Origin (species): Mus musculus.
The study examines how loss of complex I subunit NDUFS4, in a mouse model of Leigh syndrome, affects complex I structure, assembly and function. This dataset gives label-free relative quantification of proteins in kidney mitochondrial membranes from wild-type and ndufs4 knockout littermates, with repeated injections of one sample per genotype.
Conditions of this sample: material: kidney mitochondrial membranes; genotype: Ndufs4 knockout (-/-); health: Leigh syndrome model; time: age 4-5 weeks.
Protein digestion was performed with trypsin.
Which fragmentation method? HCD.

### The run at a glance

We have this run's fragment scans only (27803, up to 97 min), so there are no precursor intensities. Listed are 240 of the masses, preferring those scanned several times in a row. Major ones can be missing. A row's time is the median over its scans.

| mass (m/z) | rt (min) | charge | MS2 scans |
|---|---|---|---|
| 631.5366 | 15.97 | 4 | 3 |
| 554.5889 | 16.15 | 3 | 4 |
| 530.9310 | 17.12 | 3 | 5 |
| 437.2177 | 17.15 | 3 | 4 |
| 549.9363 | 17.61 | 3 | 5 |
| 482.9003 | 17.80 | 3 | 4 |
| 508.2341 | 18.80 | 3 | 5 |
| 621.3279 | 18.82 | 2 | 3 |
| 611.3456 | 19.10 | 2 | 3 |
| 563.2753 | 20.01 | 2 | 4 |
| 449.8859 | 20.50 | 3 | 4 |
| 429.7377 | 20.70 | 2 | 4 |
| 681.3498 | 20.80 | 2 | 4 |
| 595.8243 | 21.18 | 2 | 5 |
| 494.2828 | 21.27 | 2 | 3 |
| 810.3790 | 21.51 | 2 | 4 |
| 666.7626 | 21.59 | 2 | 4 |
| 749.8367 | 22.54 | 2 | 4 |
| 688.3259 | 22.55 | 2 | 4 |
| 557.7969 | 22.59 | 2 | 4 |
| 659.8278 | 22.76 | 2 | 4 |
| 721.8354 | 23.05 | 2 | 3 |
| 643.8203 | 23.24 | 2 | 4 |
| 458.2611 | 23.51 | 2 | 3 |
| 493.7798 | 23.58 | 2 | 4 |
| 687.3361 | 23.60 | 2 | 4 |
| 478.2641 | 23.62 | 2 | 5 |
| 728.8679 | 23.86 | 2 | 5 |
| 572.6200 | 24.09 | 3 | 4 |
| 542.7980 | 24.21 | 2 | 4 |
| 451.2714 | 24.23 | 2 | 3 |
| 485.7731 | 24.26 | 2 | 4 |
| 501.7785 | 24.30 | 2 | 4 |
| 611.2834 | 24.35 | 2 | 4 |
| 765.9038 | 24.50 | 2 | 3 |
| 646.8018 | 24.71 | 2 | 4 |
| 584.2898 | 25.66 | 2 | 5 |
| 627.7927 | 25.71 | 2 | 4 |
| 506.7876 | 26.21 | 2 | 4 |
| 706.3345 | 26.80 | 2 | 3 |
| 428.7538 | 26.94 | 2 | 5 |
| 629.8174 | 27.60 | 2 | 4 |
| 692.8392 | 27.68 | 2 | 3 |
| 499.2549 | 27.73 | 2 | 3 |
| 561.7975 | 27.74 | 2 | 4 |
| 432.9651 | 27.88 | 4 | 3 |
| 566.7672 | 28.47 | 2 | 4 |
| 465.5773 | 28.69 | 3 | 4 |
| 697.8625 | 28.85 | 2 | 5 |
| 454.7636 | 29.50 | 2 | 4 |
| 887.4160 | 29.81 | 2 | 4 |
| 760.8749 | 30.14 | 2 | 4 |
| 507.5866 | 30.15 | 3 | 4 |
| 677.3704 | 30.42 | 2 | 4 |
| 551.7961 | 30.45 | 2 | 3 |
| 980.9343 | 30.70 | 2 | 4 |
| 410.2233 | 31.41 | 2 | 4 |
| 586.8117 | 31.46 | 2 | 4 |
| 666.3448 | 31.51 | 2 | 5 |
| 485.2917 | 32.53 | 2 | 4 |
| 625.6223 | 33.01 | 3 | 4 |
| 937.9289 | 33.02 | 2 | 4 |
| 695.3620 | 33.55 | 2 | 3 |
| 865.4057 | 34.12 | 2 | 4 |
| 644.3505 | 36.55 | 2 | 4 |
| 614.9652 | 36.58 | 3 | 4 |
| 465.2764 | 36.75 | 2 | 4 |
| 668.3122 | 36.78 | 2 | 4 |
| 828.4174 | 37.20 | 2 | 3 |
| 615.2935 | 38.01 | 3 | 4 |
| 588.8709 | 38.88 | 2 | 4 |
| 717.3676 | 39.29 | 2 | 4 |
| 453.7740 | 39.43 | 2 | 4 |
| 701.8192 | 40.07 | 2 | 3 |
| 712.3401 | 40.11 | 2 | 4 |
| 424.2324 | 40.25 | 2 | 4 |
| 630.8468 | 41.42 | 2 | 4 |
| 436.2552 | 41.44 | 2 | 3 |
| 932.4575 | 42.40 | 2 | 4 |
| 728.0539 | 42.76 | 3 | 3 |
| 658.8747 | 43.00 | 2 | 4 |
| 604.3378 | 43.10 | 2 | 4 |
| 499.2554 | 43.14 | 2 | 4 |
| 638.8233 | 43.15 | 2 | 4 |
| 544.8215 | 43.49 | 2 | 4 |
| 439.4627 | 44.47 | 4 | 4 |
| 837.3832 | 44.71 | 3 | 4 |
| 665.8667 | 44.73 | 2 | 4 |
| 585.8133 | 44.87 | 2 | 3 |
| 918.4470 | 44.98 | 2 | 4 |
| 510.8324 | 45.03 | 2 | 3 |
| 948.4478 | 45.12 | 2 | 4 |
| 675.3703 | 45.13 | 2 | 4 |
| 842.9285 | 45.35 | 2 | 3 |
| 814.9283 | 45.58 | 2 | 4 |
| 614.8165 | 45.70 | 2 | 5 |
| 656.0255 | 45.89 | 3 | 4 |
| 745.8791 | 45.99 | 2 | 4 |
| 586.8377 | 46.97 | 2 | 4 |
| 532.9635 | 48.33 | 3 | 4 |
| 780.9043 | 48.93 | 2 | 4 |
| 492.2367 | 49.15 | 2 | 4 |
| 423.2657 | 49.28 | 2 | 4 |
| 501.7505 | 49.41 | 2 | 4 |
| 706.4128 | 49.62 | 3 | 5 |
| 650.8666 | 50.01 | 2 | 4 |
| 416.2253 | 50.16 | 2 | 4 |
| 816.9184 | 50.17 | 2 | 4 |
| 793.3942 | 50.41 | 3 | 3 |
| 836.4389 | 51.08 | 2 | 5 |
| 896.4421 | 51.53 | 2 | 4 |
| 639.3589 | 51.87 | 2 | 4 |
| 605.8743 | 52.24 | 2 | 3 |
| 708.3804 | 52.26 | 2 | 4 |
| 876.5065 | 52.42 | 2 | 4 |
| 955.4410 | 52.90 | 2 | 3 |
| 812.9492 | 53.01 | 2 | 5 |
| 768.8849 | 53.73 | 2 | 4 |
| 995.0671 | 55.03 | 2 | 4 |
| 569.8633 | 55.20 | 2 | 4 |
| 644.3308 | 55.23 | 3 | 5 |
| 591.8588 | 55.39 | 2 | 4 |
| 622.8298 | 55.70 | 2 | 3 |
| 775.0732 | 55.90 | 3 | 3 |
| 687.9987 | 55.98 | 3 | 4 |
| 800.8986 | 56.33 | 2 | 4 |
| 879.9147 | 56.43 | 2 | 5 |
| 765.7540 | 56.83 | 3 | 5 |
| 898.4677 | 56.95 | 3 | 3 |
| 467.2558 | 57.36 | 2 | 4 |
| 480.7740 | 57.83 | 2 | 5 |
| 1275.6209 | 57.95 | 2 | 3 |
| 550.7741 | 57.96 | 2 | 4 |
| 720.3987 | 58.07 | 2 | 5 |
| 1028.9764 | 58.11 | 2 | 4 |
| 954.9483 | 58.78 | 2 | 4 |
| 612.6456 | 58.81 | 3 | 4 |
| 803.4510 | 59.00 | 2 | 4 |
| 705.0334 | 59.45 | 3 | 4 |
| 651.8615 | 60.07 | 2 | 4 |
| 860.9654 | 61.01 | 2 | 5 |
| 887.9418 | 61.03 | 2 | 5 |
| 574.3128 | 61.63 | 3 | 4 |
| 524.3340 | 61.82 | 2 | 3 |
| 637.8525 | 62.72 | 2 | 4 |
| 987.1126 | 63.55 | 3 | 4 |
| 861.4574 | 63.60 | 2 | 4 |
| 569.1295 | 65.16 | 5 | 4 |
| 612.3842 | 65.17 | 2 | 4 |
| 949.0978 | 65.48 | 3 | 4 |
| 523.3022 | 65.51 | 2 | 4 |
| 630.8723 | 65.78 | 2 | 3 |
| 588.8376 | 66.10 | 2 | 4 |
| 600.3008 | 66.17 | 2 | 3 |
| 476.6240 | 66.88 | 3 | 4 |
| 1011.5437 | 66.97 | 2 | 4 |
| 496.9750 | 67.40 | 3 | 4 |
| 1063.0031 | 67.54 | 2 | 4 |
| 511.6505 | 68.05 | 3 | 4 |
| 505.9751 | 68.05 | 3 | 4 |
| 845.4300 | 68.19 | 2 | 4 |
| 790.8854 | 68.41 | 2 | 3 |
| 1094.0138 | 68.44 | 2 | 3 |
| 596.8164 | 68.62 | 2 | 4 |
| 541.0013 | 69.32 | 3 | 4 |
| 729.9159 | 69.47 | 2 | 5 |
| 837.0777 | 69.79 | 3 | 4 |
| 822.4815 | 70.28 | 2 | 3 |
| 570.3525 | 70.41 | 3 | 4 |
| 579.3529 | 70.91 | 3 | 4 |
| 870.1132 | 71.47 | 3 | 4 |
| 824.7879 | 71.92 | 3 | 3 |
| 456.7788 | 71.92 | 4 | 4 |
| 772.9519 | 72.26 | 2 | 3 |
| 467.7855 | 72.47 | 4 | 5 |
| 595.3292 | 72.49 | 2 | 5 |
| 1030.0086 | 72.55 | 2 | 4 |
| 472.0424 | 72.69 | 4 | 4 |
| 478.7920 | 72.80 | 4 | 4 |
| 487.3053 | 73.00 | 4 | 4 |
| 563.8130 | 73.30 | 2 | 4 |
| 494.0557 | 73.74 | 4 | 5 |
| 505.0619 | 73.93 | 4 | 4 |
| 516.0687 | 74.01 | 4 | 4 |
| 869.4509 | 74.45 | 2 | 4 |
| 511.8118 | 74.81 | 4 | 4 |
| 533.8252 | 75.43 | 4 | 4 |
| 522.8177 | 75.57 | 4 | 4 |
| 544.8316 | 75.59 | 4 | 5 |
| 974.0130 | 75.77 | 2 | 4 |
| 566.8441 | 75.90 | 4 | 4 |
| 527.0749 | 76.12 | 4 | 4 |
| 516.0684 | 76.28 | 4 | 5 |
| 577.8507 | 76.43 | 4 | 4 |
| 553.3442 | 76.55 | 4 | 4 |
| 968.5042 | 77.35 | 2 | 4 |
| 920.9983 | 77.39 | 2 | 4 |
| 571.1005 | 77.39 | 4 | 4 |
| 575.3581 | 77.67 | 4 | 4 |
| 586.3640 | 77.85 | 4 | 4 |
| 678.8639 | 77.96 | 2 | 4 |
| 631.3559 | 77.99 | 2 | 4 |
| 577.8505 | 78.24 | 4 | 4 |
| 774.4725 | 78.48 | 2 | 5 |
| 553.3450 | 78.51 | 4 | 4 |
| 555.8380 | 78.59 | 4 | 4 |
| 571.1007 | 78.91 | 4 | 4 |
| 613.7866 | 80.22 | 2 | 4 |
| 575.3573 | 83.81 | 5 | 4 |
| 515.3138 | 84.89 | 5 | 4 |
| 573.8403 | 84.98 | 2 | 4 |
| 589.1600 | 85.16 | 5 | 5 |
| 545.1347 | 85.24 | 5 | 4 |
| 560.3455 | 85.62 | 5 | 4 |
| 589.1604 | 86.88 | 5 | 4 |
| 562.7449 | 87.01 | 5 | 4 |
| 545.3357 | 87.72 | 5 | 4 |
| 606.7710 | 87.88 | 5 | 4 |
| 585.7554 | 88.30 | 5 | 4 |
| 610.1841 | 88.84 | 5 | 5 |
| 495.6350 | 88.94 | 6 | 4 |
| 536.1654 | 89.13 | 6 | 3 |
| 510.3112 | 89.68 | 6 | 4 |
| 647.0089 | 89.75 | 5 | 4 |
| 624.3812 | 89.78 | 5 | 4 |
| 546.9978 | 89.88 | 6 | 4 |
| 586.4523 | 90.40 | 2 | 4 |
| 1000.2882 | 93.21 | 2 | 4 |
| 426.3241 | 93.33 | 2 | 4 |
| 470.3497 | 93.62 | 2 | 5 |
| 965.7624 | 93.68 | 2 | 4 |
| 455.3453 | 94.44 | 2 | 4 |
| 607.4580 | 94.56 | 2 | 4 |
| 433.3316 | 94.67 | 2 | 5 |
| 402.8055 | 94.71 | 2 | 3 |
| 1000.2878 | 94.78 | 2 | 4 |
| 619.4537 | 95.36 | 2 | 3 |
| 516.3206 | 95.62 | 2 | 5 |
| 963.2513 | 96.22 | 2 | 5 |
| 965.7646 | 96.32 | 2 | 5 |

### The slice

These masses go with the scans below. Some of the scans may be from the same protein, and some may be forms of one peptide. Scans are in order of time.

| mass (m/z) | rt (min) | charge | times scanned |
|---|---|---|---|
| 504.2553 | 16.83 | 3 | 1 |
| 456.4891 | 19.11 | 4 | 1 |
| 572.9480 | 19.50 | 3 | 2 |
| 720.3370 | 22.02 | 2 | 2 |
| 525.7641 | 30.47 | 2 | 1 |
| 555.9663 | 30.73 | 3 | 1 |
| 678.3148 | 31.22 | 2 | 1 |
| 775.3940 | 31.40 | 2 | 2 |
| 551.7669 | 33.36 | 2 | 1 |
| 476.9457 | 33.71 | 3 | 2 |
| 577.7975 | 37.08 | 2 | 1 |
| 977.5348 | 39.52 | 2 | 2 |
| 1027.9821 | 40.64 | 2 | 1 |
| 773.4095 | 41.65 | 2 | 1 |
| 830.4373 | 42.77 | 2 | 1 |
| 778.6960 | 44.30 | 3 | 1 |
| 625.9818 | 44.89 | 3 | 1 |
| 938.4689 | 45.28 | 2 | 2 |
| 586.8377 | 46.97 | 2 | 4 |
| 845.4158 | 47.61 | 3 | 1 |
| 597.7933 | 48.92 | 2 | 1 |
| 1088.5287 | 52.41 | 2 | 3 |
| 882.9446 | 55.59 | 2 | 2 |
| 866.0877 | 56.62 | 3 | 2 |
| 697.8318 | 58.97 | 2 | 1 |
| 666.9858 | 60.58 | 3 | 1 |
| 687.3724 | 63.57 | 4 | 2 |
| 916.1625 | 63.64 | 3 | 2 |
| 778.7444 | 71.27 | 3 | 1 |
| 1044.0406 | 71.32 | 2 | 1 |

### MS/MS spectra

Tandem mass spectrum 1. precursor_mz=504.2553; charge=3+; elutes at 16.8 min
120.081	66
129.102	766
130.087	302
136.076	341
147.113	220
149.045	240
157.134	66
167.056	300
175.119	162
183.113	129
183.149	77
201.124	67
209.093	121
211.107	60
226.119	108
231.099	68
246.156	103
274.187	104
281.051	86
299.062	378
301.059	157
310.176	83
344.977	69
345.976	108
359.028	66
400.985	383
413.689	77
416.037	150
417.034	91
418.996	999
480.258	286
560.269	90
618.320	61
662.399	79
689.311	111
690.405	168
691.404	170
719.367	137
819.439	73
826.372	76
Match: LNKTEVHESYYK
Match confidence: 0.90
From: Peroxisomal acyl-coenzyme A oxidase 1 (Acox1, Q9R0H0)
Marked peaks: y1-H2O+ = 129.102; imm(Y) = 136.076; y1-NH3+ = 130.087; y1+ = 147.113; y5+ = 689.311; y4+ = 560.269; y2+ = 310.176; y6++ = 413.689; y6+ = 826.372; b2-NH3+ = 211.107

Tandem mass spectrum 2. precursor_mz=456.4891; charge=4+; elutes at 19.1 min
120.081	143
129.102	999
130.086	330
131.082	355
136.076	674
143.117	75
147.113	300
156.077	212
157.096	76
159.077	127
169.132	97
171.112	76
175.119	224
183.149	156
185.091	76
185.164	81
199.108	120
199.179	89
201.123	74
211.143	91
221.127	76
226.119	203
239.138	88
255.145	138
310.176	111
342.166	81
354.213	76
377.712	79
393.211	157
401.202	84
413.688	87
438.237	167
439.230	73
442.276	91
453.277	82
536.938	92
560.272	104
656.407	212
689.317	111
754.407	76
Against scan 1, this peptide measures about 312.18 Da heavier. Shared peaks include scan 1's y1+, y2+, y4+, y5+ and y6++.
Match: KSPLNKTEVHESYYK
Match confidence: 0.90
From: Peroxisomal acyl-coenzyme A oxidase 1 (Acox1, Q9R0H0)
Marked peaks: y1-H2O+ = 129.102; imm(Y) = 136.076; y1-NH3+ = 130.086; y1+ = 147.113; b2-NH3+ = 199.108; y5+ = 689.317; y2+ = 310.176; y4+ = 560.272; y6++ = 413.688; b3++ = 157.096

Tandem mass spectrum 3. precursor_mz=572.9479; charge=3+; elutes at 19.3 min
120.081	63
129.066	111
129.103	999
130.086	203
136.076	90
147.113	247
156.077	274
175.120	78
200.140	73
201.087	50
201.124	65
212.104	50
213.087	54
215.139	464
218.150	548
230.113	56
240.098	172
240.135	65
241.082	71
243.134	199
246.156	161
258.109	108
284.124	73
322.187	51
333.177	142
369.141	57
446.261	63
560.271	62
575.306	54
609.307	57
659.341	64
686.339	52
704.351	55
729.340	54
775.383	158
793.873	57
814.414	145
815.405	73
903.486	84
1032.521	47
Match: IEQEANEKAEEIDAK
Match confidence: 0.99
From: V-type proton ATPase subunit E 1 (Atp6v1e1, P50518) (or a close relative)
Marked peaks: y1-H2O+ = 129.103; y2+ = 218.150; a2+ = 215.139; y1+ = 147.113; y1-NH3+ = 130.086; b2+ = 243.134; internal EQ-H2O = 240.098; y7+ = 775.383; y3+ = 333.177; internal EQ = 258.109; y8+ = 903.486; y2-H2O+ = 200.140; y2-NH3+ = 201.124; y4+ = 446.261; y11++ = 609.307; internal EQ-CO = 230.113; y6+ = 704.351; y5+ = 575.306; y13-NH3++ = 729.340; y6-H2O+ = 686.339; internal EA = 201.087; y9+ = 1032.521

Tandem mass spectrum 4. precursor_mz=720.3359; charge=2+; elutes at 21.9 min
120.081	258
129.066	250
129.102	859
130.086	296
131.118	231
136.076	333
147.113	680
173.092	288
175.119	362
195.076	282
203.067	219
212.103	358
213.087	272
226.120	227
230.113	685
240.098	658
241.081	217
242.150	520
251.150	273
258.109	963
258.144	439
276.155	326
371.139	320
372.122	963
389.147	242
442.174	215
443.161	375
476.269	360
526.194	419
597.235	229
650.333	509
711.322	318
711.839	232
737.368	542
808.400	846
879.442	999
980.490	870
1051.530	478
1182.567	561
Match: QEMATAASSSSLEK
Match confidence: 0.99
From: Actin, cytoplasmic 2 (Actg1, P63260) (or a close relative)
Marked peaks: y9+ = 879.442; b2+ = 258.109; b3-NH3+ = 372.122; y10+ = 980.490; y1-H2O+ = 129.102; y8+ = 808.400; a2+ = 230.113; y1+ = 147.113; b2-H2O+ = 240.098; y12+ = 1182.567; y7+ = 737.368; y6+ = 650.333; y11+ = 1051.530; y2-H2O+ = 258.144; b4-NH3+ = 443.161; y4+ = 476.269; y2+ = 276.155; b3-H2O+ = 371.139; parent-H2O++ = 711.322; y1-NH3+ = 130.086; internal AT = 173.092; b3+ = 389.147; b2-NH3+ = 241.081; b4-H2O+ = 442.174

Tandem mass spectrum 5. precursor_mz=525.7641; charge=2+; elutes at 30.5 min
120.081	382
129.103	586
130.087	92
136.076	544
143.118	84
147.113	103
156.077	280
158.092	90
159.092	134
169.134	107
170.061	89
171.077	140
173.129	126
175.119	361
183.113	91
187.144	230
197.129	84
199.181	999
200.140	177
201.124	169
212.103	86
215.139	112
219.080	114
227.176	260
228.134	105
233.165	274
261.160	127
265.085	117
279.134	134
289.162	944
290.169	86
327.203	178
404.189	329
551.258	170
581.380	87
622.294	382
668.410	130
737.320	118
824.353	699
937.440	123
Match: ILSDAFN[+0.9840]GGR
Match confidence: 0.99
From: Sodium-coupled monocarboxylate transporter 1 (Slc5a8, Q8BYF6)
Marked peaks: a2+ = 199.181; y3+ = 289.162; y8+ = 824.353; y6+ = 622.294; imm(F) = 120.081; y1+ = 175.119; y4+ = 404.189; b2+ = 227.176; y5+ = 551.258; internal LS = 201.124; internal LS-CO = 173.129; y9+ = 937.440; y7+ = 737.320; internal LS-H2O = 183.113; y1-NH3+ = 158.092

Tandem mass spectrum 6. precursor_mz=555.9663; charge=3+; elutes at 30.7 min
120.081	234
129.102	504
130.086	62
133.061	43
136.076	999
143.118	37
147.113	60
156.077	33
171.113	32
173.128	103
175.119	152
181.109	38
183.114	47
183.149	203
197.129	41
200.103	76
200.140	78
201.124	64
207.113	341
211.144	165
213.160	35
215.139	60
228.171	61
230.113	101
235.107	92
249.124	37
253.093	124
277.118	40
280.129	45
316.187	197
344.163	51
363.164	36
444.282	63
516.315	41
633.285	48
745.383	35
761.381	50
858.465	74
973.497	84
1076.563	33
Match: YAQVKPDGTYVKPLS
Match confidence: 0.80
From: Peroxisomal acyl-coenzyme A oxidase 1 (Acox1, Q9R0H0), if the peptide is right
Marked peaks: imm(Y) = 136.076; a2+ = 207.113; y3+ = 316.187; b2+ = 235.107; y2-H2O+ = 201.124; y4+ = 444.282; internal PDGTYV = 633.285; b3+ = 363.164; y10+ = 1076.563

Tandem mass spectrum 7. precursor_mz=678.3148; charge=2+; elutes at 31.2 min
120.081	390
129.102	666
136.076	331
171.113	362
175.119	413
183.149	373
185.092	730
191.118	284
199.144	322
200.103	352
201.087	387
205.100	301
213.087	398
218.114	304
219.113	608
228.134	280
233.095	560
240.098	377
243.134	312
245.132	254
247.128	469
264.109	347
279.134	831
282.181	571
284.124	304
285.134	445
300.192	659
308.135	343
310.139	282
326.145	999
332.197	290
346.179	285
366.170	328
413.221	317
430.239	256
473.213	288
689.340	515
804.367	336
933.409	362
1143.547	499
Match: DPPLEDGAMPSAR
Match confidence: 0.99
From: F-actin-capping protein subunit beta (Capzb, P47757)
Marked peaks: a2+ = 185.092; y7+ = 689.340; y11+ = 1143.547; y1+ = 175.119; b2+ = 213.087; y9+ = 933.409; y8+ = 804.367; b3+ = 310.139; y4+ = 430.239

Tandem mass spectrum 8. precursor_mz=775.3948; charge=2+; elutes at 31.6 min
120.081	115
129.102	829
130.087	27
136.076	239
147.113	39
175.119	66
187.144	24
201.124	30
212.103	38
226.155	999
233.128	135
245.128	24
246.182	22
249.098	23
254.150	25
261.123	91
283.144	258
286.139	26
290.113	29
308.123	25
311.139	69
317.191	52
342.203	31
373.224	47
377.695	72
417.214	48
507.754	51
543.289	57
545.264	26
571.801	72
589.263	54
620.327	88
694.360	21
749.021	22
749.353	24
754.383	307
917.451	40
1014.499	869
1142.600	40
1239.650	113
Match: YFPKPYPNPEAAR
Match confidence: 0.99
From: Cytochrome c1, heme protein, mitochondrial (Cyc1, Q9D0M3)
Marked peaks: internal PK = 226.155; y9+ = 1014.499; y7+ = 754.383; a2+ = 283.144; imm(Y) = 136.076; internal PY-CO = 233.128; imm(F) = 120.081; y11+ = 1239.650; internal PY = 261.123; y11++ = 620.327; y10++ = 571.801; y7++ = 377.695; b2+ = 311.139; y1+ = 175.119; y5+ = 543.289; y3+ = 317.191; y9++ = 507.754; internal FPK = 373.224; y10+ = 1142.600; y8+ = 917.451; internal PN = 212.103; internal FP = 245.128

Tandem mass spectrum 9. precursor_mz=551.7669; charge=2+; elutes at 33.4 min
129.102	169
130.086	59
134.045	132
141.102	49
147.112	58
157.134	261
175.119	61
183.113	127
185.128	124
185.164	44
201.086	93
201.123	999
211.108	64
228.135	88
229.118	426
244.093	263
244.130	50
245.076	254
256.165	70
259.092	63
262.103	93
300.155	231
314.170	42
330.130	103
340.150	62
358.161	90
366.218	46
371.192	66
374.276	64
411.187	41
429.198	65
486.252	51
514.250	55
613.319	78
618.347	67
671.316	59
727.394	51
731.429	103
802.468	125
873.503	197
Match: ALAEEVEVQD
Match confidence: 0.99
From: Cytochrome c1, heme protein, mitochondrial (Cyc1, Q9D0M3)
Marked peaks: y2-H2O+ = 244.093; a2+ = 157.134; y2-NH3+ = 245.076; y1+ = 134.045; b2+ = 185.128; internal AEE = 330.130; y2+ = 262.103; internal EEV = 358.161; b6+ = 613.319; b3+ = 256.165; internal AEEV = 429.198; internal EEV-H2O = 340.150; b5+ = 514.250; a5+ = 486.252; internal LAE = 314.170

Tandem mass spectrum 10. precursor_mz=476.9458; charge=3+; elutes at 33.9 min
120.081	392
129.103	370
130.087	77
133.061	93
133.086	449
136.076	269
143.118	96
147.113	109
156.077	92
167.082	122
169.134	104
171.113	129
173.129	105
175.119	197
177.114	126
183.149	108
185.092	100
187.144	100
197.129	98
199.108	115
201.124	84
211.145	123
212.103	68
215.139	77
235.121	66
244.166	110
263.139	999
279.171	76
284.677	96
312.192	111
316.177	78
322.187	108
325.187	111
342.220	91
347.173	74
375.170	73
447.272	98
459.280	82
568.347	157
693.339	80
Match: HPVLLTEAPLNPK
Match confidence: 0.80
From: Actin, cytoplasmic 2 (Actg1, P63260) (or a close relative), if the peptide is right
Marked peaks: y1-H2O+ = 129.103; y5+ = 568.347; y2+ = 244.166; y1+ = 147.113; b4+ = 447.272; y5++ = 284.677; b3-H2O+ = 316.177; y1-NH3+ = 130.087; b2+ = 235.121

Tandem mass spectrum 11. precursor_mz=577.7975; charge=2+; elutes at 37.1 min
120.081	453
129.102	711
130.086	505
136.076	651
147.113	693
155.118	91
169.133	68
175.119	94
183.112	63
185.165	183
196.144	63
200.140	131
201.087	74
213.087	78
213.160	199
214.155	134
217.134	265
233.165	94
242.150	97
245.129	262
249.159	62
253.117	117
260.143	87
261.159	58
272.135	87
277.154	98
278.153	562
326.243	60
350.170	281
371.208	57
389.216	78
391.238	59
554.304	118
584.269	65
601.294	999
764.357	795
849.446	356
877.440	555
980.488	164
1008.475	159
Match: RDLTDYLMK
Match confidence: 0.99
From: Actin, cytoplasmic 2 (Actg1, P63260) (or a close relative)
Marked peaks: b5+ = 601.294; b6+ = 764.357; y1-H2O+ = 129.102; y1+ = 147.113; imm(Y) = 136.076; y2+ = 278.153; b7+ = 877.440; y1-NH3+ = 130.086; a7+ = 849.446; a8+ = 980.488; b8+ = 1008.475; y4+ = 554.304; internal YL = 277.154; b2+ = 272.135; y2-H2O+ = 260.143; b5-NH3+ = 584.269; internal YL-CO = 249.159; y3+ = 391.238

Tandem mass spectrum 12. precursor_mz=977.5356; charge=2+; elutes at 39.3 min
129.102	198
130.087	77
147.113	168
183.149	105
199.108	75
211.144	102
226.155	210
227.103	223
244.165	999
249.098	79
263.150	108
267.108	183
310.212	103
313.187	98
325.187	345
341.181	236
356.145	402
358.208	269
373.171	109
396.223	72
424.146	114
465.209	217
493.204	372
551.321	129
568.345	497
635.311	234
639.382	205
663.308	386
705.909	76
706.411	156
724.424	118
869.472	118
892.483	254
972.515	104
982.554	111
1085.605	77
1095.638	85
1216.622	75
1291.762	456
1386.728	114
Match: VAPEEHPVLLTEAPLNPK
Match confidence: 0.99
From: Actin, cytoplasmic 2 (Actg1, P63260) (or a close relative)
Marked peaks: y2+ = 244.165; y5+ = 568.345; y12+ = 1291.762; internal PEE = 356.145; b6+ = 663.308; internal PEEH = 493.204; internal PLN = 325.187; y3+ = 358.208; y16++ = 892.483; y3-NH3+ = 341.181; a6+ = 635.311; internal PE = 227.103; y2-H2O+ = 226.155; y6+ = 639.382; y1-H2O+ = 129.102; internal EH = 267.108; y1+ = 147.113; y5-NH3+ = 551.321; y8+ = 869.472; b13+ = 1386.728; y9+ = 982.554; internal PL-CO = 183.149; b9+ = 972.515; internal PVL = 310.212; internal PL = 211.144; y10+ = 1095.638; internal EH-H2O = 249.098; y1-NH3+ = 130.087; b10+ = 1085.605; y13-H2O++ = 705.909; internal PE-CO = 199.108; internal APLN = 396.223

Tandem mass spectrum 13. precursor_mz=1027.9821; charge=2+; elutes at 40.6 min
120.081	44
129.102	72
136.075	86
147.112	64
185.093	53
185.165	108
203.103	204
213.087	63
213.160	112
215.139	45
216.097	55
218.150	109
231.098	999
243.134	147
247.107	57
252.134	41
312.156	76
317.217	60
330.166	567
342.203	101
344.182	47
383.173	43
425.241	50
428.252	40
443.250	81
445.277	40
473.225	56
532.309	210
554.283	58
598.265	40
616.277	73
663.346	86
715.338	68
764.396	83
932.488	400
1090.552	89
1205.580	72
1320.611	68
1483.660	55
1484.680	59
Match: TEVLEYDDGTPATMSQVAK
Match confidence: 0.99
From: Cytochrome c1, heme protein, mitochondrial (Cyc1, Q9D0M3)
Marked peaks: b2+ = 231.098; b3+ = 330.166; y9+ = 932.488; y5+ = 532.309; a2+ = 203.103; internal LE = 243.134; internal VL = 213.160; y2+ = 218.150; internal VL-CO = 185.165; internal EVL = 342.203; y11+ = 1090.552; y6+ = 663.346; imm(Y) = 136.075; y7+ = 764.396; b4+ = 443.250; b3-H2O+ = 312.156; internal PATMSQ = 616.277; y1-H2O+ = 129.102; y12+ = 1205.580; y13+ = 1320.611; y1+ = 147.112; b2-H2O+ = 213.087; y3+ = 317.217; b5-H2O+ = 554.283; internal SQ = 216.097; y14+ = 1483.660; b4-H2O+ = 425.241; internal LE-CO = 215.139; y4-NH3+ = 428.252; y4+ = 445.277

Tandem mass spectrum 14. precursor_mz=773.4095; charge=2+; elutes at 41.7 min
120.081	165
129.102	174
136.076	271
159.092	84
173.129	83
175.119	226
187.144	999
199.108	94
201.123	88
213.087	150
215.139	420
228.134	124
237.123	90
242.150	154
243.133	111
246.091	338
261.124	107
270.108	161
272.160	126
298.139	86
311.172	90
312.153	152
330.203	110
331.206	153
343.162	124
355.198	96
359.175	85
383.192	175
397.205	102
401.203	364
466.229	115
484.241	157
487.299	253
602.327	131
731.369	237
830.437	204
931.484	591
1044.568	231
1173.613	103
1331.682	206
Match: TLGTEITVEDQLAR
Match confidence: 0.99
From: Non-selective voltage-gated ion channel VDAC1 (Vdac1, Q60932)
Marked peaks: a2+ = 187.144; y8+ = 931.484; b2+ = 215.139; internal LGTE = 401.203; y4+ = 487.299; y6+ = 731.369; y9+ = 1044.568; y1+ = 175.119; y12+ = 1331.682; y7+ = 830.437; b5-H2O+ = 484.241; internal QL = 242.150; y5+ = 602.327; b3+ = 272.160; internal EI = 243.133; y10+ = 1173.613; b4-H2O+ = 355.198; internal TV = 201.123; internal TV-CO = 173.129

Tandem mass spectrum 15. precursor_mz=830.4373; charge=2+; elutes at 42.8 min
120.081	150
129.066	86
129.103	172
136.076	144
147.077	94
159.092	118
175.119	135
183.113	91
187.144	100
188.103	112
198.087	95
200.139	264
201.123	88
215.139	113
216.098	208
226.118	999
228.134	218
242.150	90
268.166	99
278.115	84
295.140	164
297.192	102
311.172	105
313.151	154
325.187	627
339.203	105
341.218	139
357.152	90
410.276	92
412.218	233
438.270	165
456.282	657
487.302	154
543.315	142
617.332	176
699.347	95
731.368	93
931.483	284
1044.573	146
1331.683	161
Compared with scan 14, this peptide measures about 114.06 Da heavier. Shared peaks include scan 14's y1+, y4+, y6+, y8+, y9+ and y12+.
Match: NTLGTEITVEDQLAR
Match confidence: 0.90
From: Non-selective voltage-gated ion channel VDAC1 (Vdac1, Q60932)
Marked peaks: y8+ = 931.483; b2+ = 216.098; y12+ = 1331.683; y4+ = 487.302; y9+ = 1044.573; y1+ = 175.119; a2+ = 188.103; b3-H2O+ = 311.172; b2-H2O+ = 198.087; y6+ = 731.368

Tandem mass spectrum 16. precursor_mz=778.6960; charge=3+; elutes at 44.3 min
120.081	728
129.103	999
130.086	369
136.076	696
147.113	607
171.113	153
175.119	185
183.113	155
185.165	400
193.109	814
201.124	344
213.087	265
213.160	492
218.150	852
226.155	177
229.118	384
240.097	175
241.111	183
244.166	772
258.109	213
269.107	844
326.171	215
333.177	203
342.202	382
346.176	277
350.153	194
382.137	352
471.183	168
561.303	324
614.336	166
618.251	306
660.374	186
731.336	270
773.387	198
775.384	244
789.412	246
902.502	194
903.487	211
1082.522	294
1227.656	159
Relative to scan 3, this peptide measures about 617.24 Da heavier. The peaks in common include scan 3's y1+, y2+, y3+, y7+ and y8+.
Match: HMMAFIEQEANEKAEEIDAK
Match confidence: 0.90
From: V-type proton ATPase subunit E 1 (Atp6v1e1, P50518) (or a close relative)
Marked peaks: y1-H2O+ = 129.103; y2+ = 218.150; b2+ = 269.107; imm(F) = 120.081; y1+ = 147.113; y1-NH3+ = 130.086; b3-H2O+ = 382.137; y2-NH3+ = 201.124; b5+ = 618.251; b6+ = 731.336; y7+ = 775.384; y8+ = 903.487; y3+ = 333.177; internal MAF = 350.153; a2+ = 241.111; b4+ = 471.183

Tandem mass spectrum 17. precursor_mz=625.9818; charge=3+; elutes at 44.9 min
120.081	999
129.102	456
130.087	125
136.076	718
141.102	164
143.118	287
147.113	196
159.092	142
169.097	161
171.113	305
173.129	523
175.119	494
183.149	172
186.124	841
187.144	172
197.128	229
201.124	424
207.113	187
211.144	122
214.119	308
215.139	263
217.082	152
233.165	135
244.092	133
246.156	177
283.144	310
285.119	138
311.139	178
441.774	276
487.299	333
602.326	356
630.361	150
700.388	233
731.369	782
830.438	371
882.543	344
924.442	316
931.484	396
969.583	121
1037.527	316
Against scan 15, this peptide measures about 216.06 Da heavier. The peaks in common include that scan's y1+, y4+, y6+ and y8+.
Match: TDNTLGTEITVEDQLAR
Match confidence: 0.99
From: Non-selective voltage-gated ion channel VDAC1 (Vdac1, Q60932)
Marked peaks: y6+ = 731.369; y1+ = 175.119; y8+ = 931.484; y7+ = 830.438; y5+ = 602.326; y4+ = 487.299; y2+ = 246.156; b2+ = 217.082

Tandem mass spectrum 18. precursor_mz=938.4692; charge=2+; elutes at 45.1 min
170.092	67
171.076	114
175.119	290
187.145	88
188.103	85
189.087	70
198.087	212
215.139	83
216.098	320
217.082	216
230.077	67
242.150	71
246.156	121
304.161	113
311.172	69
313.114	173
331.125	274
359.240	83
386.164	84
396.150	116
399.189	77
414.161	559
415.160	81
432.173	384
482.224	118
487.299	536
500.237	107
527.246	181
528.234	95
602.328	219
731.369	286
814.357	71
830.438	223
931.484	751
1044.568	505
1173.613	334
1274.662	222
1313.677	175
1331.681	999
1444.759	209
Same neutral mass as scan 17, in a different charge state and at about the same time. Recurring here: that scan's b2+, y1+, y2+, y4+, y5+, y6+, y7+ and y8+.
Match: TDNTLGTEITVEDQLAR
Match confidence: 0.99
From: Non-selective voltage-gated ion channel VDAC1 (Vdac1, Q60932)
Marked peaks: y12+ = 1331.681; y8+ = 931.484; b4-H2O+ = 414.161; y4+ = 487.299; y9+ = 1044.568; b4+ = 432.173; y10+ = 1173.613; internal NT = 216.098; y1+ = 175.119; y6+ = 731.369; b3+ = 331.125; y7+ = 830.438; y11+ = 1274.662; y5+ = 602.328; b2+ = 217.082; internal NT-H2O = 198.087; y13+ = 1444.759; b5-H2O+ = 527.246; y12-H2O+ = 1313.677; b3-H2O+ = 313.114; y2+ = 246.156; b5-NH3+ = 528.234; internal TL-CO = 187.145; internal NT-CO = 188.103; internal TL = 215.139; y3+ = 359.240; b8-H2O+ = 814.357; internal QL = 242.150; a2+ = 189.087; internal DN = 230.077

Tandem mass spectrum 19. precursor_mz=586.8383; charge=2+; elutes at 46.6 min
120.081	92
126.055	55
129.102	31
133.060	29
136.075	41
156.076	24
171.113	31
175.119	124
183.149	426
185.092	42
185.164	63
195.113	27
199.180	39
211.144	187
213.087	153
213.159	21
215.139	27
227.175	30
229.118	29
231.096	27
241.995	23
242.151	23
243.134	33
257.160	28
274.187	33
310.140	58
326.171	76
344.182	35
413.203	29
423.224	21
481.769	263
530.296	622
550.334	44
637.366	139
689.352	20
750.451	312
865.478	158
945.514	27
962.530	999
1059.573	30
Match: LPPDLSYIVR
Match confidence: 0.99
From: Cytochrome c1, heme protein, mitochondrial (Cyc1, Q9D0M3)
Marked peaks: y8+ = 962.530; y9++ = 530.296; a2+ = 183.149; y6+ = 750.451; y8++ = 481.769; b2+ = 211.144; y7+ = 865.478; internal PD = 213.087; y5+ = 637.366; y1+ = 175.119; internal PDL = 326.171; internal IV-CO = 185.164; internal PPD = 310.140; y4+ = 550.334; internal PD-CO = 185.092; imm(Y) = 136.075; y2+ = 274.187; internal DL = 229.118; internal PDLS = 413.203; y2-NH3+ = 257.160; internal PP = 195.113; internal IV = 213.159; b4+ = 423.224; internal PDLSYI = 689.352

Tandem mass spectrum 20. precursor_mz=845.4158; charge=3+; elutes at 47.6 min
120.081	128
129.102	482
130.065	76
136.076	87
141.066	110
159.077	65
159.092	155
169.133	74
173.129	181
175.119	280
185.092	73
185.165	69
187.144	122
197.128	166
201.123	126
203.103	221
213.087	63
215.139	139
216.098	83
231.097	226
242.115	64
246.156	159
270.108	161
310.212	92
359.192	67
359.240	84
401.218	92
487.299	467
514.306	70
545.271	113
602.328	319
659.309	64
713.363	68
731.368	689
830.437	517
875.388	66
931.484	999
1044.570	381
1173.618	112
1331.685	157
Relative to scan 18, the neutral mass is about 658.30 Da heavier. Recurring here: scan 18's y4+, y5+, y6+, y7+, y8+, y9+, y10+ and y12+. Moved by the same mass: scan 18's b2+ to 875.388 (b7+ here).
Match: TEKWNTDNTLGTEITVEDQLAR
Match confidence: 0.99
From: Non-selective voltage-gated ion channel VDAC1 (Vdac1, Q60932)
Marked peaks: y8+ = 931.484; y6+ = 731.368; y7+ = 830.437; y4+ = 487.299; y9+ = 1044.570; y5+ = 602.328; y1+ = 175.119; b2+ = 231.097; a2+ = 203.103; internal TV-CO = 173.129; internal TL-H2O = 197.128; y2+ = 246.156; y12+ = 1331.685; imm(W) = 159.092; internal TL = 215.139; internal TV = 201.123; internal TL-CO = 187.144; b4+ = 545.271; y10+ = 1173.618; internal GT-H2O = 141.066; y3+ = 359.240; internal NT = 216.098; y6-H2O+ = 713.363; b3+ = 359.192; b7+ = 875.388; internal GT = 159.077; b5+ = 659.309; b2-H2O+ = 213.087

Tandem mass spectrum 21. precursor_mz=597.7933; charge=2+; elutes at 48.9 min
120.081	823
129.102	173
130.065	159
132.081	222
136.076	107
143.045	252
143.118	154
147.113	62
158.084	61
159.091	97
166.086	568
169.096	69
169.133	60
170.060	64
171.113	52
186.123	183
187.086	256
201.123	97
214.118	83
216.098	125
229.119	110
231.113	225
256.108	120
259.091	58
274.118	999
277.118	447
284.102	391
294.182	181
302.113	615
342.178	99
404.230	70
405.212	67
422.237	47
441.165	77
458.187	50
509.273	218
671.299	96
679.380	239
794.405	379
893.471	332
Match: DWVDGISQFK
Match confidence: 0.99
From: Serine hydrolase BPHL (Bphl, Q8R164)
Marked peaks: a2+ = 274.118; imm(F) = 120.081; b2+ = 302.113; b2-H2O+ = 284.102; y7+ = 794.405; y8+ = 893.471; y6+ = 679.380; y4+ = 509.273; y2+ = 294.182; y1-H2O+ = 129.102; internal GI-CO = 143.118; internal SQ = 216.098; internal IS = 201.123; imm(W) = 159.091; y3-H2O+ = 404.230; y3-NH3+ = 405.212; y1+ = 147.113; internal GI = 171.113; y3+ = 422.237

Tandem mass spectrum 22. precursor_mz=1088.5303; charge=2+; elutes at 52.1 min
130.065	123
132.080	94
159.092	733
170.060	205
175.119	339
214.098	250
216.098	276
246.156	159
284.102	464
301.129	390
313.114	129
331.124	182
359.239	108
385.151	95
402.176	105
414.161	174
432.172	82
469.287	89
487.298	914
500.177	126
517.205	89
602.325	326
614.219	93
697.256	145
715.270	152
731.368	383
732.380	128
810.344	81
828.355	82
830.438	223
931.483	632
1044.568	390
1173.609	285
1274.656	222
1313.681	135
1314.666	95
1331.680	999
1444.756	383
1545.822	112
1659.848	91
Compared with scan 18, the neutral mass is about 300.12 Da heavier. Recurring here: that scan's y6+, y7+, y8+, y9+, y10+, y11+, y12+ and y13+. Shifted by that mass: scan 18's b2+ to 517.205 (b4+ here).
Match: WNTDNTLGTEITVEDQLAR
Match confidence: 0.99
From: Non-selective voltage-gated ion channel VDAC1 (Vdac1, Q60932)
Marked peaks: y12+ = 1331.680; y4+ = 487.298; imm(W) = 159.092; y8+ = 931.483; b2-NH3+ = 284.102; y9+ = 1044.568; b2+ = 301.129; y6+ = 731.368; y13+ = 1444.756; y1+ = 175.119; y5+ = 602.325; y10+ = 1173.609; internal NT = 216.098; y7+ = 830.438; y11+ = 1274.656; internal NTD = 331.124; y2+ = 246.156; b6-NH3+ = 715.270; internal NTD-H2O = 313.114; b4-NH3+ = 500.177; y14+ = 1545.822; y3+ = 359.239; b3+ = 402.176; b3-NH3+ = 385.151; b5-NH3+ = 614.219; y15+ = 1659.848; b4+ = 517.205; y4-H2O+ = 469.287; internal TDNT = 432.172; b7-NH3+ = 828.355

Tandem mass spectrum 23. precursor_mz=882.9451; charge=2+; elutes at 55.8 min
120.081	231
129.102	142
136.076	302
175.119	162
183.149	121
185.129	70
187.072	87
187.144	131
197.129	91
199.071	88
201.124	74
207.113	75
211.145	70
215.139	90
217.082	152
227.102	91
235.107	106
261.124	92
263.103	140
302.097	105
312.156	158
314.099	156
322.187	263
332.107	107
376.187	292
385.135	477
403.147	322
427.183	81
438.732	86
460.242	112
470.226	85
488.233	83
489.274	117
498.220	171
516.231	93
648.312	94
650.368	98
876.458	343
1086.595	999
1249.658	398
Match: ADDTIYPLPETLNFR
Match confidence: 0.99
From: Quinone oxidoreductase (Cryz, P47199)
Marked peaks: y9+ = 1086.595; b4-H2O+ = 385.135; y10+ = 1249.658; y7+ = 876.458; b4+ = 403.147; imm(Y) = 136.076; y2+ = 322.187; imm(F) = 120.081; b5-H2O+ = 498.220; y1+ = 175.119; internal DDT-H2O = 314.099; internal DT = 217.082; internal TI-CO = 187.144; internal PL-CO = 183.149; internal DDT = 332.107; b3+ = 302.097; y5+ = 650.368; b5+ = 516.231; internal YP = 261.124; internal PE = 227.102; internal TI-H2O = 197.129; internal TI = 215.139; internal DT-H2O = 199.071; b2+ = 187.072; y7++ = 438.732; a5+ = 488.233; internal PL = 211.145

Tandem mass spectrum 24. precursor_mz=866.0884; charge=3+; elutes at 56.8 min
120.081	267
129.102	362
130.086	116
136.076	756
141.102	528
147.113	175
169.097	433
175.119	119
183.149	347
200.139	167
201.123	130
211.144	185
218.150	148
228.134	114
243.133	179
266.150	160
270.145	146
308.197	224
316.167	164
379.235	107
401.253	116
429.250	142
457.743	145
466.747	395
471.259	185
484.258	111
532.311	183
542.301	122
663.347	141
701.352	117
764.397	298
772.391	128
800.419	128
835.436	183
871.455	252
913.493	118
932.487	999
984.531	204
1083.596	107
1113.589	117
Against scan 13, this peptide measures about 541.29 Da heavier. Shared peaks include scan 13's y1+, y2+, y5+, y6+, y7+ and y9+. Moved by the same mass: scan 13's b2+ to 772.391 (b7+ here), b3+ to 871.455 (b8+ here), b4+ to 984.531 (b9+ here).
Match: APPIYTEVLEYDDGTPATMSQVAK
Match confidence: 0.99
From: Cytochrome c1, heme protein, mitochondrial (Cyc1, Q9D0M3)
Marked peaks: y9+ = 932.487; imm(Y) = 136.076; a2+ = 141.102; b2+ = 169.097; y9++ = 466.747; y1-H2O+ = 129.102; internal PI-CO = 183.149; y7+ = 764.397; b8+ = 871.455; internal PPI = 308.197; b9+ = 984.531; internal PPIY = 471.259; internal PI = 211.144; y5+ = 532.311; y8+ = 835.436; internal LE = 243.133; y1+ = 147.113; y2-H2O+ = 200.139; b3+ = 266.150; y2+ = 218.150; internal TPA = 270.145; y9-H2O++ = 457.743; y6+ = 663.347; y2-NH3+ = 201.123; b7+ = 772.391; b5+ = 542.301; internal PPIYTE = 701.352; b10+ = 1113.589; y1-NH3+ = 130.086; internal QV = 228.134; b4+ = 379.235

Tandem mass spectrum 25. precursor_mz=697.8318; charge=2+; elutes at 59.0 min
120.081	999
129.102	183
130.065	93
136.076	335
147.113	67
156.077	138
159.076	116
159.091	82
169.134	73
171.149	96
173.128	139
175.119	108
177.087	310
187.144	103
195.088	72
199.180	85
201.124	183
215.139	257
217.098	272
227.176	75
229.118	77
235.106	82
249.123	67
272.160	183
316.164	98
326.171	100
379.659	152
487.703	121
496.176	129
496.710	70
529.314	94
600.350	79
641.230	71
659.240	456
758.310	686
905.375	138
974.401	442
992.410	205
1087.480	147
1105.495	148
Match: HGGEDYVFSLLTG
Match confidence: 0.99
From: Cytochrome c1, heme protein, mitochondrial (Cyc1, Q9D0M3)
Marked peaks: imm(F) = 120.081; b7+ = 758.310; b6+ = 659.240; b9-H2O+ = 974.401; imm(Y) = 136.076; y2+ = 177.087; internal FS-H2O = 217.098; internal LT = 215.139; b9+ = 992.410; y3-H2O+ = 272.160; internal SL = 201.124; b7++ = 379.659; b10+ = 1105.495; b10-H2O+ = 1087.480; internal SL-CO = 173.128; b8+ = 905.375; b5+ = 496.176; b9-H2O++ = 487.703; y2-H2O+ = 159.076; internal LT-CO = 187.144; internal LL-CO = 199.180; internal FS = 235.106; internal LL = 227.176; b2+ = 195.088; b6-H2O+ = 641.230; b9++ = 496.710

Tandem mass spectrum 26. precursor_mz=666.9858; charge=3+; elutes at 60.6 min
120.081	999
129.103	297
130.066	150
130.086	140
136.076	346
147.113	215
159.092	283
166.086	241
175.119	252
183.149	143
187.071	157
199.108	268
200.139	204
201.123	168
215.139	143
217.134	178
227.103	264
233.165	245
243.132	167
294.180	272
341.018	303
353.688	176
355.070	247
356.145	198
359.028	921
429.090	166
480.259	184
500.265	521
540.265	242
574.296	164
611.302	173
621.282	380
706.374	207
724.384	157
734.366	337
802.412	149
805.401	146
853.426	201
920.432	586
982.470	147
Match: MREFGIADPEEIMWFK
Match confidence: 0.99
From: Peroxisomal acyl-coenzyme A oxidase 1 (Acox1, Q9R0H0)
Marked peaks: imm(F) = 120.081; b8+ = 920.432; b5+ = 621.282; b6+ = 734.366; y1-H2O+ = 129.103; imm(W) = 159.092; y2+ = 294.180; internal PE-CO = 199.108; internal PE = 227.103; y8++ = 540.265; y1+ = 147.113; a6+ = 706.374; y6+ = 853.426; internal PEE = 356.145; y3+ = 480.259; y4+ = 611.302; internal EI = 243.132; internal AD = 187.071; y5+ = 724.384; y7+ = 982.470; b7+ = 805.401; internal EI-CO = 215.139; y1-NH3+ = 130.086

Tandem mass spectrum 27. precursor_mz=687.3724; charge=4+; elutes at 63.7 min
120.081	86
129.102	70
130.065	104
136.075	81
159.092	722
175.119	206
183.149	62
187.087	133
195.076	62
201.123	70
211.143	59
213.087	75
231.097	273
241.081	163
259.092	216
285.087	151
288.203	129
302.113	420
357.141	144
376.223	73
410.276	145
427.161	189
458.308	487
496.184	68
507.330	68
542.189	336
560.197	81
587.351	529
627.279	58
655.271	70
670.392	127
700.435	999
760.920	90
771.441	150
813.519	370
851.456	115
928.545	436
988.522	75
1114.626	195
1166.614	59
Match: KPALPYTPGSDVAGIIESVGDKVSAFK
Match confidence: 0.90
From: Quinone oxidoreductase (Cryz, P47199)
Marked peaks: b7+ = 771.441; b4+ = 410.276; b6+ = 670.392; y8+ = 851.456; y15++ = 760.920; imm(F) = 120.081; imm(Y) = 136.075; y20++ = 988.522; y1-H2O+ = 129.102; b5+ = 507.330; y11+ = 1166.614

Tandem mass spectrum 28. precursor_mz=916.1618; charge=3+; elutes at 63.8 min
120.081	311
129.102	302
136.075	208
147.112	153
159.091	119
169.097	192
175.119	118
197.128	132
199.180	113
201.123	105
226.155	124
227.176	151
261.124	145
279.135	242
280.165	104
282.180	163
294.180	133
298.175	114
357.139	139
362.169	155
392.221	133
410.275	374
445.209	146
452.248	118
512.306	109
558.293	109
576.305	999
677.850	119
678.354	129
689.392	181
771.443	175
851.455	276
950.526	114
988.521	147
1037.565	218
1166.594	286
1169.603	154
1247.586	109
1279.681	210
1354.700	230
Same neutral mass as scan 27, at another charge and at about the same time. Shared peaks include scan 27's b4+, b7+, y8+, y11+ and y20++.
Match: KPALPYTPGSDVAGIIESVGDKVSAFK
Match confidence: 0.90
From: Quinone oxidoreductase (Cryz, P47199)
Marked peaks: b4+ = 410.275; imm(F) = 120.081; y1-H2O+ = 129.102; y11+ = 1166.594; y8+ = 851.455; b14+ = 1354.700; y10+ = 1037.565; y12+ = 1279.681; imm(Y) = 136.075; internal PA = 169.097; b7+ = 771.443; internal PAL = 282.180; internal PYT = 362.169; y1+ = 147.112; internal II = 227.176; y20++ = 988.521; internal PY = 261.124; internal PGSD = 357.139; y2+ = 294.180; b4-NH3++ = 197.128; b14++ iso1 = 678.354; b2+ = 226.155; b14++ = 677.850; y4+ = 452.248; y9+ = 950.526; internal II-CO = 199.180; b3-NH3+ = 280.165

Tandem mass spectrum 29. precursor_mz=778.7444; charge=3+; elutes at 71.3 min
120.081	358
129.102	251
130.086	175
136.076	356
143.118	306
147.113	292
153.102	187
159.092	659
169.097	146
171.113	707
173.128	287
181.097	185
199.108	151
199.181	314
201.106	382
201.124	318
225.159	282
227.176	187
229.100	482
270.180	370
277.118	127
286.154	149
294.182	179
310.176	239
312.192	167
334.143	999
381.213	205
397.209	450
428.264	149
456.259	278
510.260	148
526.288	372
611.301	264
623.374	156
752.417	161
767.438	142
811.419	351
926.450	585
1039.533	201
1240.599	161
Match: VAVWPTLVDINSLDSLTEAYK
Match confidence: 0.99
From: Peroxisomal acyl-coenzyme A oxidase 1 (Acox1, Q9R0H0)
Marked peaks: b2+ = 171.113; imm(W) = 159.092; y8+ = 926.450; y7-H2O++ = 397.209; internal PTLVD = 526.288; b3+ = 270.180; imm(Y) = 136.076; y7+ = 811.419; internal SL = 201.124; a2+ = 143.118; y1+ = 147.113; internal SL-CO = 173.128; b4+ = 456.259; y5+ = 611.301; y1-H2O+ = 129.102; y2+ = 310.176; y3+ = 381.213; y9+ = 1039.533; b2-H2O+ = 153.102; internal PT-H2O = 181.097; internal PTL-H2O = 294.182; y1-NH3+ = 130.086; internal PTL = 312.192; y11+ = 1240.599; internal PT = 199.108; internal VW = 286.154; a4+ = 428.264; y4+ = 510.260; b7+ = 767.438

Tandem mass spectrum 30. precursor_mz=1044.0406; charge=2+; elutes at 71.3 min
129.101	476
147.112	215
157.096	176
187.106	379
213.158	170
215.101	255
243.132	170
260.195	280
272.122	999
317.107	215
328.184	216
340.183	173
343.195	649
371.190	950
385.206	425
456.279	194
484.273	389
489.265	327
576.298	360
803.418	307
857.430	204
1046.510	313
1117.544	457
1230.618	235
Match: GVDVIIEMLANENLSNDLK
Match confidence: 0.99
From: Quinone oxidoreductase (Cryz, P47199)
Marked peaks: b3+ = 272.122; b4+ = 371.190; a4+ = 343.195; a2+ = 129.101; y10+ = 1117.544; b5+ = 484.273; internal VD-CO = 187.106; y5+ = 576.298; y4+ = 489.265; y9+ = 1046.510; y7+ = 803.418; y2+ = 260.195; internal VD = 215.101; y11+ = 1230.618; internal DVI = 328.184; y1+ = 147.112; internal SND = 317.107; b8+ = 857.430; a5+ = 456.279; b2+ = 157.096; internal VI = 213.158; internal IE = 243.132

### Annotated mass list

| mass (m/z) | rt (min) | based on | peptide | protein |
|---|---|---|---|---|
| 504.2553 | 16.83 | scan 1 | LNKTEVHESYYK | Acox1 |
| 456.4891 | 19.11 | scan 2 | KSPLNKTEVHESYYK | Acox1 |
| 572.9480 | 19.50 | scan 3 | IEQEANEKAEEIDAK | Atp6v1e1 (or a close relative) |
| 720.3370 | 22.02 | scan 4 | QEMATAASSSSLEK | Actg1 (or a close relative) |
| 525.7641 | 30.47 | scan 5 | ILSDAFN[+0.9840]GGR | Slc5a8 |
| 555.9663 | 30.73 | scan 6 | YAQVKPDGTYVKPLS (uncertain) | Acox1, if the peptide is right |
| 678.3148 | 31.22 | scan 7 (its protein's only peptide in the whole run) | DPPLEDGAMPSAR | Capzb (rests on one peptide) |
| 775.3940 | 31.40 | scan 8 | YFPKPYPNPEAAR | Cyc1 |
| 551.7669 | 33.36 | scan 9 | ALAEEVEVQD | Cyc1 |
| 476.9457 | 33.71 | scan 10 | HPVLLTEAPLNPK (uncertain) | Actg1 (or a close relative), if the peptide is right |
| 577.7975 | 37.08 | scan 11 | RDLTDYLMK | Actg1 (or a close relative) |
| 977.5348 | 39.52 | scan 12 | VAPEEHPVLLTEAPLNPK | Actg1 (or a close relative) |
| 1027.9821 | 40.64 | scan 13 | TEVLEYDDGTPATMSQVAK | Cyc1 |
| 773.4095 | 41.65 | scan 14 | TLGTEITVEDQLAR | Vdac1 |
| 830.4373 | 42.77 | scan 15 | NTLGTEITVEDQLAR | Vdac1 |
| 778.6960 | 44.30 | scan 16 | HMMAFIEQEANEKAEEIDAK | Atp6v1e1 (or a close relative) |
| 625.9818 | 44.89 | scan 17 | TDNTLGTEITVEDQLAR | Vdac1 |
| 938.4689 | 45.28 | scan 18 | TDNTLGTEITVEDQLAR | Vdac1 |
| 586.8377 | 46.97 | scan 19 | LPPDLSYIVR | Cyc1 |
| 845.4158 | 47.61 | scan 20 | TEKWNTDNTLGTEITVEDQLAR | Vdac1 |
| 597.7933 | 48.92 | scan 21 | DWVDGISQFK | Bphl |
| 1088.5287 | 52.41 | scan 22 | WNTDNTLGTEITVEDQLAR | Vdac1 |
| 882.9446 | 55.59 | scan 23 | ADDTIYPLPETLNFR | Cryz |
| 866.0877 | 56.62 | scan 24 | APPIYTEVLEYDDGTPATMSQVAK | Cyc1 |
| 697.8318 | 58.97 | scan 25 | HGGEDYVFSLLTG | Cyc1 |
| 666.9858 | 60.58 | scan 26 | MREFGIADPEEIMWFK | Acox1 |
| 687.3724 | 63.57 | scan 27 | KPALPYTPGSDVAGIIESVGDKVSAFK | Cryz |
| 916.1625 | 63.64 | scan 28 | KPALPYTPGSDVAGIIESVGDKVSAFK | Cryz |
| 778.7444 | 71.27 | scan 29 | VAVWPTLVDINSLDSLTEAYK | Acox1 |
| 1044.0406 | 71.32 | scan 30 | GVDVIIEMLANENLSNDLK | Cryz |

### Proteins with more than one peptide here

- Scans 1, 2, 26 and 29: 4 peptides of Peroxisomal acyl-coenzyme A oxidase 1 (Acox1, Q9R0H0). These scans cover residues 74-89, 468-488 and 638-652 of its 661 residues. Scan 6 may belong here too.
- Scans 3 and 16: 2 peptides of V-type proton ATPase subunit E 1 (Atp6v1e1, P50518). These scans cover residues 14-33 of its 226 residues. Each could also come from a close relative.
- Scans 4, 11 and 12: 3 peptides of Actin, cytoplasmic 2 (Actg1, P63260). These scans cover residues 96-113, 183-191 and 225-238 of its 375 residues. Each could also come from a close relative. Scan 10 may belong here too.
- Scans 8, 9, 13, 19, 24 and 25: 6 peptides of Cytochrome c1, heme protein, mitochondrial (Cyc1, Q9D0M3). These scans cover residues 147-156, 174-186, 193-202, 205-217 and 245-268 of its 325 residues.
- Scans 14, 15, 17, 18, 20 and 22: 5 peptides of Non-selective voltage-gated ion channel VDAC1 (Vdac1, Q60932). These scans cover residues 85-106 of its 296 residues.
- Scans 23, 27, 28 and 30: 3 peptides of Quinone oxidoreductase (Cryz, P47199). These scans cover residues 62-88, 110-124 and 219-237 of its 331 residues.